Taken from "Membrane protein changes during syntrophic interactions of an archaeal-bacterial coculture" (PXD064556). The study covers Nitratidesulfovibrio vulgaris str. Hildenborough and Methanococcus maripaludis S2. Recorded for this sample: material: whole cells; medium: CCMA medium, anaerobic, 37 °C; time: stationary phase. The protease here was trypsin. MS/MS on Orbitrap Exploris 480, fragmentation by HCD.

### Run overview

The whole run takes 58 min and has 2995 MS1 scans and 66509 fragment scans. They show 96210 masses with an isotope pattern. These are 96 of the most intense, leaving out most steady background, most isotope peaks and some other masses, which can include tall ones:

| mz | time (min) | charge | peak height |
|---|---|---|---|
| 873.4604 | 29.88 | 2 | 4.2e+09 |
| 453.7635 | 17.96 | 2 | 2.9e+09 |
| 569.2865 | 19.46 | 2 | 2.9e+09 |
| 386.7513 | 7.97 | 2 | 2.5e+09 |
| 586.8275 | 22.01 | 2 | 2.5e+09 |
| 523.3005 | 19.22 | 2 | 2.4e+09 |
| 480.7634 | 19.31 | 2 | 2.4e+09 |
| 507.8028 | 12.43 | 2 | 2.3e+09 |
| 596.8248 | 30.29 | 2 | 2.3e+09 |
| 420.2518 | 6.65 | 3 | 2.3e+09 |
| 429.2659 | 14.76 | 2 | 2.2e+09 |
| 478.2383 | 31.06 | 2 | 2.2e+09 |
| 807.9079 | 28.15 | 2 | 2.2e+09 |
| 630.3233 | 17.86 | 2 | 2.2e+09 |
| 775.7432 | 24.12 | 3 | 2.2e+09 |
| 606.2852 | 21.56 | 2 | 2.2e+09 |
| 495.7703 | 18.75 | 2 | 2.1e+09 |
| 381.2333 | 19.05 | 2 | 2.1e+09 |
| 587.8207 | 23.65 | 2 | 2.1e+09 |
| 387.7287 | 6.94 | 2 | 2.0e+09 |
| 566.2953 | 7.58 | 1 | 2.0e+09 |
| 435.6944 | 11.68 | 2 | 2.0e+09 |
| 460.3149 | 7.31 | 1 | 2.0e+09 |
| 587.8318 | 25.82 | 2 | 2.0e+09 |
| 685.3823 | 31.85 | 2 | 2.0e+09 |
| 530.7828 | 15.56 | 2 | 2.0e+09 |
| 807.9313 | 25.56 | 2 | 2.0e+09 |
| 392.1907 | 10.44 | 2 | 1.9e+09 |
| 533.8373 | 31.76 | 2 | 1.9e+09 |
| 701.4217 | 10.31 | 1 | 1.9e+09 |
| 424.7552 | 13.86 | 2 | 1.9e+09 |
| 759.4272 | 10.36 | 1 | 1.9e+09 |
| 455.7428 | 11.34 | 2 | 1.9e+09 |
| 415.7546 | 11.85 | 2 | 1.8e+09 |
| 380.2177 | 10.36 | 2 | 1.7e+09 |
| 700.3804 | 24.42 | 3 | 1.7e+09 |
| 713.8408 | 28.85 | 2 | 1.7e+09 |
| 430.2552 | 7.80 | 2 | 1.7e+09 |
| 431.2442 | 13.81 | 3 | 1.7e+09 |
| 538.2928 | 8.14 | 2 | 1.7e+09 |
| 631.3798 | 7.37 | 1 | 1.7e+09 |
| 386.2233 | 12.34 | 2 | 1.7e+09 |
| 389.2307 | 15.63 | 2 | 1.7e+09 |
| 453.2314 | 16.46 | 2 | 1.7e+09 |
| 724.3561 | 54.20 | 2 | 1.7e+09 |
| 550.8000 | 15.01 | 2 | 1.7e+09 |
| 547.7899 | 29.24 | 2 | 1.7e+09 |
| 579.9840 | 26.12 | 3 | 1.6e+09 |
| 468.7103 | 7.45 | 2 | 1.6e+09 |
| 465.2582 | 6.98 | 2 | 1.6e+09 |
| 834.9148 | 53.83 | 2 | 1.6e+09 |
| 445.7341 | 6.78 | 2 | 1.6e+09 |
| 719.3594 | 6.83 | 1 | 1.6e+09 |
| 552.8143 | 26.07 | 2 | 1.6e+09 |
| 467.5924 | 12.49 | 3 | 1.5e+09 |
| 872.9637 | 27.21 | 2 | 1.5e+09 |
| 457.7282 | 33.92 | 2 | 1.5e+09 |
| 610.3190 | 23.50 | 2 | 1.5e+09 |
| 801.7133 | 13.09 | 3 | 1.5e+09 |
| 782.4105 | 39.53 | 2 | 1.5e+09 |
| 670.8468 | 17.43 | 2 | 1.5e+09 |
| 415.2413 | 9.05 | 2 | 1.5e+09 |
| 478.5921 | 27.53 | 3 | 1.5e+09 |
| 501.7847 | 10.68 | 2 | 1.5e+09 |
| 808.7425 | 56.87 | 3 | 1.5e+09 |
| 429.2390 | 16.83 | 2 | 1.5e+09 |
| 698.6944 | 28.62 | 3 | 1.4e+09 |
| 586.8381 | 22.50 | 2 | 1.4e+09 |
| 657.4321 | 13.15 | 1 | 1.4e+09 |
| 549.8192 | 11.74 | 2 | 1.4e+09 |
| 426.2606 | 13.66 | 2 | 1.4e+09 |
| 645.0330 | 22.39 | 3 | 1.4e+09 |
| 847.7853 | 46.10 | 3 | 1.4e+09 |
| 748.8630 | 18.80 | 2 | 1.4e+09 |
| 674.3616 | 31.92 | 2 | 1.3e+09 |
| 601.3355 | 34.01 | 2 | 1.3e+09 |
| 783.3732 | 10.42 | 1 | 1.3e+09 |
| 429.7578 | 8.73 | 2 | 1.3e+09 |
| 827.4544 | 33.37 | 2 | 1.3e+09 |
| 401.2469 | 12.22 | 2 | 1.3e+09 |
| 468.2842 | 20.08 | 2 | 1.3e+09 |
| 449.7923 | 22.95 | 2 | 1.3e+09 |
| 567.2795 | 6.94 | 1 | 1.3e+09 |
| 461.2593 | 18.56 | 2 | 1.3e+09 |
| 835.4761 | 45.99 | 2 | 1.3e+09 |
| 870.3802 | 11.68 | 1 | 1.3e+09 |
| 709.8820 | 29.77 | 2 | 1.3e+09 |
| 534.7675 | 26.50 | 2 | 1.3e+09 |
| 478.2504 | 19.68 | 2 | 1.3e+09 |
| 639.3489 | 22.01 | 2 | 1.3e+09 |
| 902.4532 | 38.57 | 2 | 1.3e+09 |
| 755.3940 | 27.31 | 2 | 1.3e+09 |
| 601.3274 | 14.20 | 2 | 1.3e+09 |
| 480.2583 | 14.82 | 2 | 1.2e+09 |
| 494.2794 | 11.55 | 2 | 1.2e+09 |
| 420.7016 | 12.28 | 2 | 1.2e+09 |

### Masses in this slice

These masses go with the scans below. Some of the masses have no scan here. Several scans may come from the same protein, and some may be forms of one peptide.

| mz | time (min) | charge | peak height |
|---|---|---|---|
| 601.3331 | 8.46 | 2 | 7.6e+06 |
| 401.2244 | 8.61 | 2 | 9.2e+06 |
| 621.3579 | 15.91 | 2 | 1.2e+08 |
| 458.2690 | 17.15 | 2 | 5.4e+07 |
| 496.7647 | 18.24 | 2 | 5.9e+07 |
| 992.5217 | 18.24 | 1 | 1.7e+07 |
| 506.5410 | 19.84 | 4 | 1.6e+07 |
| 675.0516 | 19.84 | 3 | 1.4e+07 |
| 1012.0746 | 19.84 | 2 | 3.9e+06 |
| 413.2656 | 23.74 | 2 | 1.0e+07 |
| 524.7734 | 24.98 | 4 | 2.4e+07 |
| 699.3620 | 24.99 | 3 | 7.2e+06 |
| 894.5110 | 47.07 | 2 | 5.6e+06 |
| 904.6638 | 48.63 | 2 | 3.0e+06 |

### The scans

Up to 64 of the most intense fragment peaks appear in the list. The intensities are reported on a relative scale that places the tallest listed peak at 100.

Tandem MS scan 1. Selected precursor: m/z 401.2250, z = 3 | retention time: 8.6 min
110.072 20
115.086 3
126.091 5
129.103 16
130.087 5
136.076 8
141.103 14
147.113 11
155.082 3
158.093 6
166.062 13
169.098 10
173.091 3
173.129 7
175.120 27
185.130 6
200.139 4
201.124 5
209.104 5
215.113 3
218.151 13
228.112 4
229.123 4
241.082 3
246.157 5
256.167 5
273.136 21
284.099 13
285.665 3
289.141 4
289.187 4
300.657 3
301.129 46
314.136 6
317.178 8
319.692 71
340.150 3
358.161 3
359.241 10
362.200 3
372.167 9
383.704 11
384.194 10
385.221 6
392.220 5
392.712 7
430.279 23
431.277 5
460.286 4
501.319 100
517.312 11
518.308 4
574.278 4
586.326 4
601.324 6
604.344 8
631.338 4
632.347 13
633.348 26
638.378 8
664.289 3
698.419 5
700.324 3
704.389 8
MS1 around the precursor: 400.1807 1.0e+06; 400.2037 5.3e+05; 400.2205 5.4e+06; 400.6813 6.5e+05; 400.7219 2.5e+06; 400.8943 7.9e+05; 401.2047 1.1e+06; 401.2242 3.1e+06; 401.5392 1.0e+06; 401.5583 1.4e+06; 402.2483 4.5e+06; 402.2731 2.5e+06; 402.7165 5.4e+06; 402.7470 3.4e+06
Peptide: KK[Acetyl]DSPSGTALR
Certainty: 55%
Other possibilities: K[Acetyl]KDSPSGTALR (30%); none of these (15%)
The peaks do not settle the modification site.
Peaks accounted for (best match): [(126.091, "imm K(ac)-NH3"), (141.103, "b(2)-H2O++"), (158.093, "y(1)-NH3"), (175.120, "y(1)"), (359.241, "y(3)"), (460.286, "y(4)"), (517.312, "y(5)"), (604.344, "y(6)")]

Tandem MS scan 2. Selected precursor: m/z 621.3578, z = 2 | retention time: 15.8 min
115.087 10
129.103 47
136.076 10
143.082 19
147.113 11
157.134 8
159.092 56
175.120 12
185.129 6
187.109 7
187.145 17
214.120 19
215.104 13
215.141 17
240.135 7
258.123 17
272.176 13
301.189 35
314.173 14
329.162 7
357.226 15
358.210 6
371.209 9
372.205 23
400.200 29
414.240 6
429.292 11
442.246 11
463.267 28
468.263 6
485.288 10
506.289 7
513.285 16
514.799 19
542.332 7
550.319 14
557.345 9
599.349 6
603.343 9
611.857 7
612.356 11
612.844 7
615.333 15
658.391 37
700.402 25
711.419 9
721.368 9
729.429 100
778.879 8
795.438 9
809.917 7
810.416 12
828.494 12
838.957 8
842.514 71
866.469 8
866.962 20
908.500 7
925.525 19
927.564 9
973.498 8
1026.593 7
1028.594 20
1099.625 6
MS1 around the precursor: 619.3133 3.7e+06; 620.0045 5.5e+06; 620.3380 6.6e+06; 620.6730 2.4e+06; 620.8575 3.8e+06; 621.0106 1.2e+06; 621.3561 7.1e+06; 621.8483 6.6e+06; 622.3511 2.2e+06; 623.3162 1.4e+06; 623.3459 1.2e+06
Peptide: AAAWLATQKPGK
Certainty: 99%
Other possibilities: none found
Peaks accounted for: [(115.087, "a(2)"), (129.103, "y(1)-H2O"), (143.082, "b(2)"), (147.113, "y(1)"), (157.134, "LA-CO internal"), (159.092, "imm W"), (185.129, "LA internal"), (187.109, "y(2)-NH3"), (214.120, "b(3)"), (258.123, "AW internal"), (301.189, "y(3)"), (329.162, "AAW internal"), (358.210, "TQK internal"), (371.209, "AWL internal"), (372.205, "a(4)"), (400.200, "b(4)"), (414.240, "LATQ internal"), (442.246, "AAWL internal"), (485.288, "a(5)"), (506.289, "y(9)-NH3++"), (513.285, "b(5)"), (514.799, "y(9)++"), (550.319, "y(10)++"), (557.345, "y(5)"), (612.356, "precursor-H2O++"), (612.844, "precursor-NH3++"), (658.391, "y(6)"), (711.419, "y(7)-H2O"), (729.429, "y(7)"), (842.514, "y(8)"), (1028.594, "y(9)"), (1099.625, "y(10)")]

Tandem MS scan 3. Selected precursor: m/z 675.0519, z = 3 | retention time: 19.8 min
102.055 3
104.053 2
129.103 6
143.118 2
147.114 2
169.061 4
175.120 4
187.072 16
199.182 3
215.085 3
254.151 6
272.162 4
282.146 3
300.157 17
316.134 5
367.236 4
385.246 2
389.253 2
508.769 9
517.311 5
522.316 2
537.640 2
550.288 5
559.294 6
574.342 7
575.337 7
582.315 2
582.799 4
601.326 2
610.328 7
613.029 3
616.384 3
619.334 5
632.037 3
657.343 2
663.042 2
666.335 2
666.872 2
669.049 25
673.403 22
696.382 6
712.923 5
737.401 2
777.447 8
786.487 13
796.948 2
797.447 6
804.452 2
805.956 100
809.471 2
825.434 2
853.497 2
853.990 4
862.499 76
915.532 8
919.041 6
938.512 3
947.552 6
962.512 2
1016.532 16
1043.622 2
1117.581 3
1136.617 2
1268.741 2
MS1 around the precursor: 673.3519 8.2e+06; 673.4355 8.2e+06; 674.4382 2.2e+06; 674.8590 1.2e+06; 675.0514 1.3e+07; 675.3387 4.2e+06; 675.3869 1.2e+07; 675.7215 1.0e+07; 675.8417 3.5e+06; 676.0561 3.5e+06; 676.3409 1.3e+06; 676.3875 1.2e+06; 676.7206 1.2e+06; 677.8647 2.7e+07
Peptide: EGIIGERPQKEIGVQTIR
Certainty: 99%
Other possibilities: none found
Peaks accounted for: [(102.055, "a(1)"), (169.061, "b(2)-H2O"), (175.120, "y(1)"), (187.072, "b(2)"), (272.162, "a(3)"), (282.146, "b(3)-H2O"), (300.157, "b(3)"), (389.253, "y(3)"), (517.311, "y(4)"), (522.316, "y(9)++"), (575.337, "y(15)+++"), (610.328, "b(11)-H2O++"), (613.029, "y(16)+++"), (616.384, "y(5)"), (619.334, "b(11)++"), (632.037, "y(17)+++"), (666.872, "b(12)-H2O++"), (669.049, "precursor-H2O+++"), (673.403, "y(6)"), (712.923, "y(12)++"), (737.401, "b(7)-H2O"), (777.447, "y(13)++"), (786.487, "y(7)"), (796.948, "y(14)-H2O++"), (797.447, "y(14)-NH3++"), (805.956, "y(14)++"), (853.497, "y(15)-H2O++"), (853.990, "y(15)-NH3++"), (862.499, "y(15)++"), (915.532, "y(8)"), (919.041, "y(16)++"), (947.552, "y(17)++"), (962.512, "b(9)-H2O"), (1043.622, "y(9)"), (1268.741, "y(11)")]

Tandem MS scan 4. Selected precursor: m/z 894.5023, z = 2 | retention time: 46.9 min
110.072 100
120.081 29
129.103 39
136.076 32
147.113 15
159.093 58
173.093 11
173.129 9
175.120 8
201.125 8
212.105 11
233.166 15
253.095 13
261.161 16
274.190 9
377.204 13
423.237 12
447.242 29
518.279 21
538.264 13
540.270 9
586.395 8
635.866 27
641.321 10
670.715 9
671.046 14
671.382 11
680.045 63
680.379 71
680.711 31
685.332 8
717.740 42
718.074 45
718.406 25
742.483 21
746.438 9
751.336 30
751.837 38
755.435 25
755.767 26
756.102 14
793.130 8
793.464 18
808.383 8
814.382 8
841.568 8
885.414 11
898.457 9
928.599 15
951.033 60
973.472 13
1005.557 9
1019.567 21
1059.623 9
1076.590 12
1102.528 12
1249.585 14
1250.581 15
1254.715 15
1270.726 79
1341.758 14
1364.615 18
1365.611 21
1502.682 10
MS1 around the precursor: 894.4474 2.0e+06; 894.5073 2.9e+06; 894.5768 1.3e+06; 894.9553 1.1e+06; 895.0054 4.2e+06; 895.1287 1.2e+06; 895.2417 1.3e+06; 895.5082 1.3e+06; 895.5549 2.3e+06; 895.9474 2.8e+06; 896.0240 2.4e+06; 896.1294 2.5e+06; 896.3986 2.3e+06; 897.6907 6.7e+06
Peptide: LFWAPNMSVGVNVLLK
Certainty: 99%
Other possibilities: none found
Peaks accounted for: [(120.081, "imm F"), (129.103, "y(1)-H2O"), (147.113, "y(1)"), (159.093, "imm W"), (233.166, "a(2)"), (261.161, "b(2)"), (447.242, "b(3)"), (518.279, "b(4)"), (586.395, "y(5)"), (635.866, "y(12)++"), (671.382, "y(13)++"), (742.483, "y(7)"), (1059.623, "y(10)"), (1270.726, "y(12)"), (1341.758, "y(13)")]

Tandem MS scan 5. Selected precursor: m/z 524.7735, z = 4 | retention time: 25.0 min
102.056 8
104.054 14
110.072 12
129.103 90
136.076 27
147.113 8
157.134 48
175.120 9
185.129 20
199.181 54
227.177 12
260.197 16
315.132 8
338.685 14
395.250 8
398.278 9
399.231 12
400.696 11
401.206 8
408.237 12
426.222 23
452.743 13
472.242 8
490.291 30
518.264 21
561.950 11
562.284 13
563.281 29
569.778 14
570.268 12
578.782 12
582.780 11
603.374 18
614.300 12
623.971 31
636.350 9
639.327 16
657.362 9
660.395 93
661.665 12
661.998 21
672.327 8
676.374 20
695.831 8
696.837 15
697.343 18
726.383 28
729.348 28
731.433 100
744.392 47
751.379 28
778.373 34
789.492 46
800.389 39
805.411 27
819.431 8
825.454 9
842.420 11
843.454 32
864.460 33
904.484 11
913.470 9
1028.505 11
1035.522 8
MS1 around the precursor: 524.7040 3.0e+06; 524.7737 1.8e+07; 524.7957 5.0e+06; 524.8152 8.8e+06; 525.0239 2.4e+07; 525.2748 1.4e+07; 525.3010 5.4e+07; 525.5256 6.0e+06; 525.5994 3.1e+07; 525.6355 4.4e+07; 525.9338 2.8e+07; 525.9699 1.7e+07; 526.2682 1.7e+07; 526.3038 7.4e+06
Peptide: LLGEKYDLEMVELHHNR
Certainty: 99%
Other possibilities: none found
Peaks accounted for: [(102.056, "imm E"), (104.054, "imm M"), (110.072, "imm H"), (136.076, "imm Y"), (175.120, "y(1)"), (199.181, "a(2)"), (227.177, "b(2)"), (338.685, "y(5)++"), (426.222, "y(3)"), (452.743, "y(7)++"), (518.264, "y(8)++"), (561.950, "y(13)+++"), (562.284, "y(13)+++ M+1"), (563.281, "y(4)"), (582.780, "y(9)++"), (623.971, "y(15)+++"), (639.327, "y(10)++"), (661.665, "y(16)+++"), (661.998, "y(16)+++ M+1"), (676.374, "y(5)"), (696.837, "y(11)++"), (697.343, "y(11)++ M+1"), (778.373, "y(12)++"), (805.411, "y(6)"), (819.431, "b(7)"), (842.420, "y(13)++"), (904.484, "y(7)"), (1035.522, "y(8)")]
Probable second peptide in the scan: GKVLGSDSVAGLTEIK (3+, m/z 525.30): y(1) 147.113, y(2) 260.197, b(4) 398.278, y(4) 490.291, y(5) 603.374, b(7) 657.362, y(6) 660.395, y(7) 731.433, b(8) 744.392

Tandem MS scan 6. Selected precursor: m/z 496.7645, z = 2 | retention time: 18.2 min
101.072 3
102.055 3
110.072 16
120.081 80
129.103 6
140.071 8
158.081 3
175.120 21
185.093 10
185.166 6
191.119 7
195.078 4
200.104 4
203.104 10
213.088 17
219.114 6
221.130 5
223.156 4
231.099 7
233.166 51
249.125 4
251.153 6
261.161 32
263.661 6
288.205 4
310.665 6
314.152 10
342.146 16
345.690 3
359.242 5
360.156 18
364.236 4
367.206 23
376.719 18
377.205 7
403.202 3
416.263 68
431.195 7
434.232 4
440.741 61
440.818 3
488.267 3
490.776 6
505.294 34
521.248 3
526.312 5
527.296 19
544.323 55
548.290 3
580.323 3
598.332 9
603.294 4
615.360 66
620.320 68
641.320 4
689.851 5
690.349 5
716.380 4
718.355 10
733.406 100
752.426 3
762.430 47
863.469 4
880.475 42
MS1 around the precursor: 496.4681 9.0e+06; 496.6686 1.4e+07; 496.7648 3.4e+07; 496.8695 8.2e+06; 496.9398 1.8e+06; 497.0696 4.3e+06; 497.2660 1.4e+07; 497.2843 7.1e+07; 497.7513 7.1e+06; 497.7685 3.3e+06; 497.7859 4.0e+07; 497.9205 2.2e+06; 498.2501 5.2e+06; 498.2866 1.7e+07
Peptide: ETFAQGALR
Certainty: 99%
Other possibilities: none found
Peaks accounted for: [(101.072, "imm Q"), (102.055, "a(1)"), (120.081, "imm F"), (175.120, "y(1)"), (191.119, "FA-CO internal"), (200.104, "AQ internal"), (203.104, "a(2)"), (213.088, "b(2)-H2O"), (219.114, "FA internal"), (221.130, "TF-CO internal"), (231.099, "b(2)"), (249.125, "TF internal"), (288.205, "y(2)"), (359.242, "y(3)"), (360.156, "b(3)-H2O"), (416.263, "y(4)"), (431.195, "b(4)-H2O"), (527.296, "y(5)-NH3"), (544.323, "y(5)"), (598.332, "y(6)-NH3"), (615.360, "y(6)"), (762.430, "y(7)"), (863.469, "y(8)")]
Probable second peptide in the scan: IFIDKMAR (2+, m/z 497.28): b(2) 261.161, y(4) 505.294, y(5) 620.320, y(6) 733.406, y(7) 880.475

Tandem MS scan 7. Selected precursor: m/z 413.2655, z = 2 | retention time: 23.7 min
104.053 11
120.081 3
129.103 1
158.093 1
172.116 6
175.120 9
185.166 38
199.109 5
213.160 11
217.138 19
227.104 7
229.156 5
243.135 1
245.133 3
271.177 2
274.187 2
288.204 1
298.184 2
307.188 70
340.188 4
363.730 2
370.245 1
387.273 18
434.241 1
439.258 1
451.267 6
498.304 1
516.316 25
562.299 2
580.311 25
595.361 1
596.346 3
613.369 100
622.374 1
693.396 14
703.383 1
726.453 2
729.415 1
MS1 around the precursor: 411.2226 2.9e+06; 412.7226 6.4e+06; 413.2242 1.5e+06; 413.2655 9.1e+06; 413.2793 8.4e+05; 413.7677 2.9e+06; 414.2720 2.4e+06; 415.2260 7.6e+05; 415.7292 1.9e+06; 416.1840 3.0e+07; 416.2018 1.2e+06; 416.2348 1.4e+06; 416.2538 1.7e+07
Peptide: VLPELVR
Certainty: 98%
Other possibilities: none found
Peaks accounted for: [(158.093, "y(1)-NH3"), (175.120, "y(1)"), (185.166, "a(2)"), (199.109, "PE-CO internal"), (213.160, "b(2)"), (227.104, "PE internal"), (243.135, "EL internal"), (274.187, "y(2)"), (298.184, "y(5)-H2O++"), (307.188, "y(5)++"), (340.188, "LPE internal"), (363.730, "y(6)++"), (370.245, "y(3)-NH3"), (387.273, "y(3)"), (439.258, "b(4)"), (498.304, "y(4)-H2O"), (516.316, "y(4)"), (595.361, "y(5)-H2O"), (596.346, "y(5)-NH3"), (613.369, "y(5)"), (726.453, "y(6)")]

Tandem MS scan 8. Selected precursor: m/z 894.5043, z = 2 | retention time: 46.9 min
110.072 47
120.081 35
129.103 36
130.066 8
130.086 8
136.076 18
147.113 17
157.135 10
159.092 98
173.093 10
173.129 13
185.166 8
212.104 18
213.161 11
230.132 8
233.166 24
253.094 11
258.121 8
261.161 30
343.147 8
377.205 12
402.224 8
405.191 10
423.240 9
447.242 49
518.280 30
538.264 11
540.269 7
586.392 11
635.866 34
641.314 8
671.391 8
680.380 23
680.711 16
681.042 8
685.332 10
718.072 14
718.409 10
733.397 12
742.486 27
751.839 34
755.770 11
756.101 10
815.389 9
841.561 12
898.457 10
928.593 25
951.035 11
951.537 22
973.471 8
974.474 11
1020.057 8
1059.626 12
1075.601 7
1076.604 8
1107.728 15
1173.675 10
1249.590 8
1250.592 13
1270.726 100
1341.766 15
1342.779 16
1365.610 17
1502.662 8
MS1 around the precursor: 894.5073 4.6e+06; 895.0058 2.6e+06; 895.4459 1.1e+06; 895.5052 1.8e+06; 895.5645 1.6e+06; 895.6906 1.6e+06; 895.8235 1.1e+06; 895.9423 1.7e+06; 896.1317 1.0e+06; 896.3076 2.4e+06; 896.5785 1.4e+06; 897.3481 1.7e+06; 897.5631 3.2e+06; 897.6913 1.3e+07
The same precursor as scan 4 and at about the same time. The peaks in common include that scan's y(1), y(5), y(7), y(10), y(12), y(12)++, y(13) and y(13)++.
Peptide: LFWAPNMSVGVNVLLK
Certainty: 99%
Other possibilities: none found
Peaks accounted for: [(120.081, "imm F"), (129.103, "y(1)-H2O"), (130.086, "y(1)-NH3"), (147.113, "y(1)"), (159.092, "imm W"), (185.166, "VL-CO internal"), (212.104, "PN internal"), (213.161, "VL internal"), (233.166, "a(2)"), (261.161, "b(2)"), (343.147, "PNM internal"), (405.191, "FWA internal"), (447.242, "b(3)"), (518.280, "b(4)"), (586.392, "y(5)"), (635.866, "y(12)++"), (671.391, "y(13)++"), (742.486, "y(7)"), (841.561, "y(8)"), (928.593, "y(9)"), (1059.626, "y(10)"), (1173.675, "y(11)"), (1270.726, "y(12)"), (1341.766, "y(13)"), (1342.779, "y(13) M+1")]

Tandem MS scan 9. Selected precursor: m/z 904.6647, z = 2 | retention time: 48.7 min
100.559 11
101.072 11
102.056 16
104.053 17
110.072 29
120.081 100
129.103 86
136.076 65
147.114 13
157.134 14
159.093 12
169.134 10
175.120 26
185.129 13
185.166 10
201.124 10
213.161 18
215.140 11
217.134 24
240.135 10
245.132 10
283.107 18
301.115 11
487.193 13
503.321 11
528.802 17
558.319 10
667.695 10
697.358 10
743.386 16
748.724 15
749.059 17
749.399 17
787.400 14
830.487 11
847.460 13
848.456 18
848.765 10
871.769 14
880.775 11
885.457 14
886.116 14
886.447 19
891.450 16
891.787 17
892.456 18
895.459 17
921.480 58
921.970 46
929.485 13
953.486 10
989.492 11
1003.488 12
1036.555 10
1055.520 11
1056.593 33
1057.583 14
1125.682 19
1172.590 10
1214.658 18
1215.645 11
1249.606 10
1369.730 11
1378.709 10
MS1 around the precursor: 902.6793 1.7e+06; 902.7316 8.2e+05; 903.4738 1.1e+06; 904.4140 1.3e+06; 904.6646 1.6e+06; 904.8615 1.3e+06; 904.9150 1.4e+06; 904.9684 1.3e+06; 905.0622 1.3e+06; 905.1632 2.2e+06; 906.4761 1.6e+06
Peptide: unidentified

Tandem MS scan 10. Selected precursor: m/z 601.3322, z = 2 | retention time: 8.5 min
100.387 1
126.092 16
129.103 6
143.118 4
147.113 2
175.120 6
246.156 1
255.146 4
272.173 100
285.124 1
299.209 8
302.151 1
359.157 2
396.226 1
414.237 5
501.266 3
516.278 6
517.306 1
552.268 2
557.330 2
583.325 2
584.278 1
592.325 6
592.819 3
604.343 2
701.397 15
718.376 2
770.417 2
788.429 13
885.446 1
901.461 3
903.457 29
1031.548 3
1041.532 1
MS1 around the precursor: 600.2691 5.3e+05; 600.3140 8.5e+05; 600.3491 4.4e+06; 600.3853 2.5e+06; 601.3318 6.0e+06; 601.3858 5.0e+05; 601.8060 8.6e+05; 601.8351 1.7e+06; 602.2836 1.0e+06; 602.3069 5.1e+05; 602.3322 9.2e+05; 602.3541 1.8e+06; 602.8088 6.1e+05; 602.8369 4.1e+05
Peptide: K[Acetyl]KDSPSGTALR
Certainty: 90%
Other possibilities: none found
Peaks accounted for: [(126.092, "imm K(ac)-NH3"), (143.118, "a(1)"), (175.120, "y(1)"), (299.209, "b(2)"), (396.226, "b(3)-H2O"), (414.237, "b(3)"), (501.266, "b(4)"), (516.278, "y(10)++"), (517.306, "y(5)"), (592.325, "precursor-H2O++"), (592.819, "precursor-NH3++"), (604.343, "y(6)"), (701.397, "y(7)"), (770.417, "y(8)-H2O"), (788.429, "y(8)"), (885.446, "y(9)-H2O"), (903.457, "y(9)"), (1031.548, "y(10)")]

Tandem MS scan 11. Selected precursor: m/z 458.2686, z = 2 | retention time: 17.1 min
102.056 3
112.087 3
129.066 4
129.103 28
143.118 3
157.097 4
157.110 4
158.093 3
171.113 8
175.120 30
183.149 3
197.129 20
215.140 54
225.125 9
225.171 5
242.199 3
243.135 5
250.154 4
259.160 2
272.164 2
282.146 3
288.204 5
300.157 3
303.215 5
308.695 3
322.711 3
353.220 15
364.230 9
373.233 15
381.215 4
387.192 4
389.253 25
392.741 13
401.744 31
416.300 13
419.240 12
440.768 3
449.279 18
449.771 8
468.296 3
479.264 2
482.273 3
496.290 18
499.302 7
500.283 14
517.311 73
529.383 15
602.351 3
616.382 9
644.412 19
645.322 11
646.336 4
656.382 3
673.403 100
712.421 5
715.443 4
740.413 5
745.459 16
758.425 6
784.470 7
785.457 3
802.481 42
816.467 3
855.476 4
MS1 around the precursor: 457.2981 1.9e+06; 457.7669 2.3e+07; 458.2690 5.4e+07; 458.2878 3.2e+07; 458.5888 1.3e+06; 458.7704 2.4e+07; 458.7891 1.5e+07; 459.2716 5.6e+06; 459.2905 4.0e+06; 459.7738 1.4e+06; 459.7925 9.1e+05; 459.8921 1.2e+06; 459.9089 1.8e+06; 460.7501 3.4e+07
Compared with scan 3, this peptide measures about 1107.61 Da lighter. The peaks in common include that scan's y(1), y(3), y(4), y(5) and y(6). Shifted by that mass, divided by the ion's charge: that scan's y(15)++ to 308.695 (y(5)++ here).
Peptide: EIGVQTIR
Certainty: 99%
Other possibilities: none found
Peaks accounted for: [(102.056, "a(1)"), (112.087, "imm R-NH3"), (129.103, "GV-CO internal"), (157.097, "GV internal"), (157.110, "y(1)-H2O"), (158.093, "y(1)-NH3"), (175.120, "y(1)"), (215.140, "a(2)"), (225.125, "b(2)-H2O"), (243.135, "b(2)"), (250.154, "y(4)-H2O++"), (259.160, "y(4)++"), (272.164, "a(3)"), (282.146, "b(3)-H2O"), (288.204, "y(2)"), (300.157, "b(3)"), (308.695, "y(5)++"), (381.215, "b(4)-H2O"), (389.253, "y(3)"), (499.302, "y(4)-H2O"), (500.283, "y(4)-NH3"), (517.311, "y(4)"), (616.382, "y(5)"), (656.382, "y(6)-NH3"), (673.403, "y(6)")]
Probable second peptide in the scan: LGTDLLKR (2+, m/z 458.29): b(2) 171.113, y(2) 303.215, b(4) 387.192, y(3) 416.300, y(4) 529.383, y(5) 644.412, y(6) 745.459, y(7) 802.481

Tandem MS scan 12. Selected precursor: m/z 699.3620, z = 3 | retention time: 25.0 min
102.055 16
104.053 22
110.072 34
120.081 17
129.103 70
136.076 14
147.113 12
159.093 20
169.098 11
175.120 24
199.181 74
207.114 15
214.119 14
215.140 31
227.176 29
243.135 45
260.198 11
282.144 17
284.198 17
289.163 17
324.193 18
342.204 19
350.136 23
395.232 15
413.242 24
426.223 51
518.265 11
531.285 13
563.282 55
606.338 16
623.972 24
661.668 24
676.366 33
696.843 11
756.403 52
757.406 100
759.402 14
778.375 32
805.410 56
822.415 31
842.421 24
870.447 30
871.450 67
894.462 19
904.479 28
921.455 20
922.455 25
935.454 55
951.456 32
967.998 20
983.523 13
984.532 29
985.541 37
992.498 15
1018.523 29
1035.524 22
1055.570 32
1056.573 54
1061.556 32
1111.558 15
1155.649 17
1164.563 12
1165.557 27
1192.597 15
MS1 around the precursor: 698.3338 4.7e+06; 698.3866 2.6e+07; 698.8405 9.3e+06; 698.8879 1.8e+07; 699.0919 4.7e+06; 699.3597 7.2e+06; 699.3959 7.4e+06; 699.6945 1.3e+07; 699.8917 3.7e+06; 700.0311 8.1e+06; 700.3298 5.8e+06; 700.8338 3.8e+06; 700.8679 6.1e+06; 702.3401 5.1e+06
The same neutral mass as scan 5, at another charge and at about the same time. The peaks in common include scan 5's y(7), y(8), y(8)++, y(11)++, y(12)++, y(13)++, y(15)+++ and y(16)+++.
Peptide: LLGEKYDLEMVELHHNR
Certainty: 99%
Other possibilities: none found
Peaks accounted for: [(102.055, "imm E"), (104.053, "imm M"), (110.072, "imm H"), (136.076, "imm Y"), (175.120, "y(1)"), (199.181, "a(2)"), (215.140, "LE-CO internal"), (227.176, "b(2)"), (243.135, "LE internal"), (282.144, "y(4)++"), (284.198, "b(3)"), (289.163, "y(2)"), (324.193, "VEL-H2O internal"), (342.204, "VEL internal"), (395.232, "b(4)-H2O"), (413.242, "b(4)"), (426.223, "y(3)"), (518.265, "y(8)++"), (531.285, "b(9)++"), (563.282, "y(4)"), (623.972, "y(15)+++"), (661.668, "y(16)+++"), (676.366, "y(5)"), (696.843, "y(11)++"), (778.375, "y(12)++"), (805.410, "y(6)"), (842.421, "y(13)++"), (904.479, "y(7)"), (935.454, "y(15)++"), (1035.524, "y(8)"), (1061.556, "b(9)"), (1164.563, "y(9)"), (1192.597, "b(10)")]
Probable second peptide in the scan: AYDVESEGGVAFR (2+, m/z 700.33): b(3) 350.136, y(6) 606.338, y(8) 822.415, y(9) 951.456, y(11) 1165.557

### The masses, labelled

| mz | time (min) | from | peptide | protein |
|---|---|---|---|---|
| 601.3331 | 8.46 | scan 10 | K[Acetyl]KDSPSGTALR | dapB |
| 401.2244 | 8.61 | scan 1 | KK[Acetyl]DSPSGTALR (site uncertain) | dapB |
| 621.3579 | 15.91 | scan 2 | AAAWLATQKPGK | dapB |
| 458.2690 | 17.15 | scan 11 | EIGVQTIR | dapB |
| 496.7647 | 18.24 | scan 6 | ETFAQGALR | dapB |
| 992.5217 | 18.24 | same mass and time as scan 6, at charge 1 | ETFAQGALR | dapB |
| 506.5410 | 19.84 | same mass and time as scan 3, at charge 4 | EGIIGERPQKEIGVQTIR | dapB |
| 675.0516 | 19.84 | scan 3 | EGIIGERPQKEIGVQTIR | dapB |
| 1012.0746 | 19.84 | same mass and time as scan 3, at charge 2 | EGIIGERPQKEIGVQTIR | dapB |
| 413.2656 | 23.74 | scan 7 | VLPELVR | dapB |
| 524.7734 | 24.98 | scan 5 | LLGEKYDLEMVELHHNR | dapB |
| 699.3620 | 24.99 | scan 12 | LLGEKYDLEMVELHHNR | dapB |
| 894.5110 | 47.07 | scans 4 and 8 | LFWAPNMSVGVNVLLK | dapB |
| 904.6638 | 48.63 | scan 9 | unassigned | - |

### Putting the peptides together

- Scans 1, 2, 3, 4, 5, 6, 7, 8, 10, 11 and 12: 8 peptides of 4-hydroxy-tetrahydrodipicolinate reductase (dapB, Q72BM6, Nitratidesulfovibrio vulgaris). These scans cover residues 113-163, 185-202 and 231-251 of its 259 residues.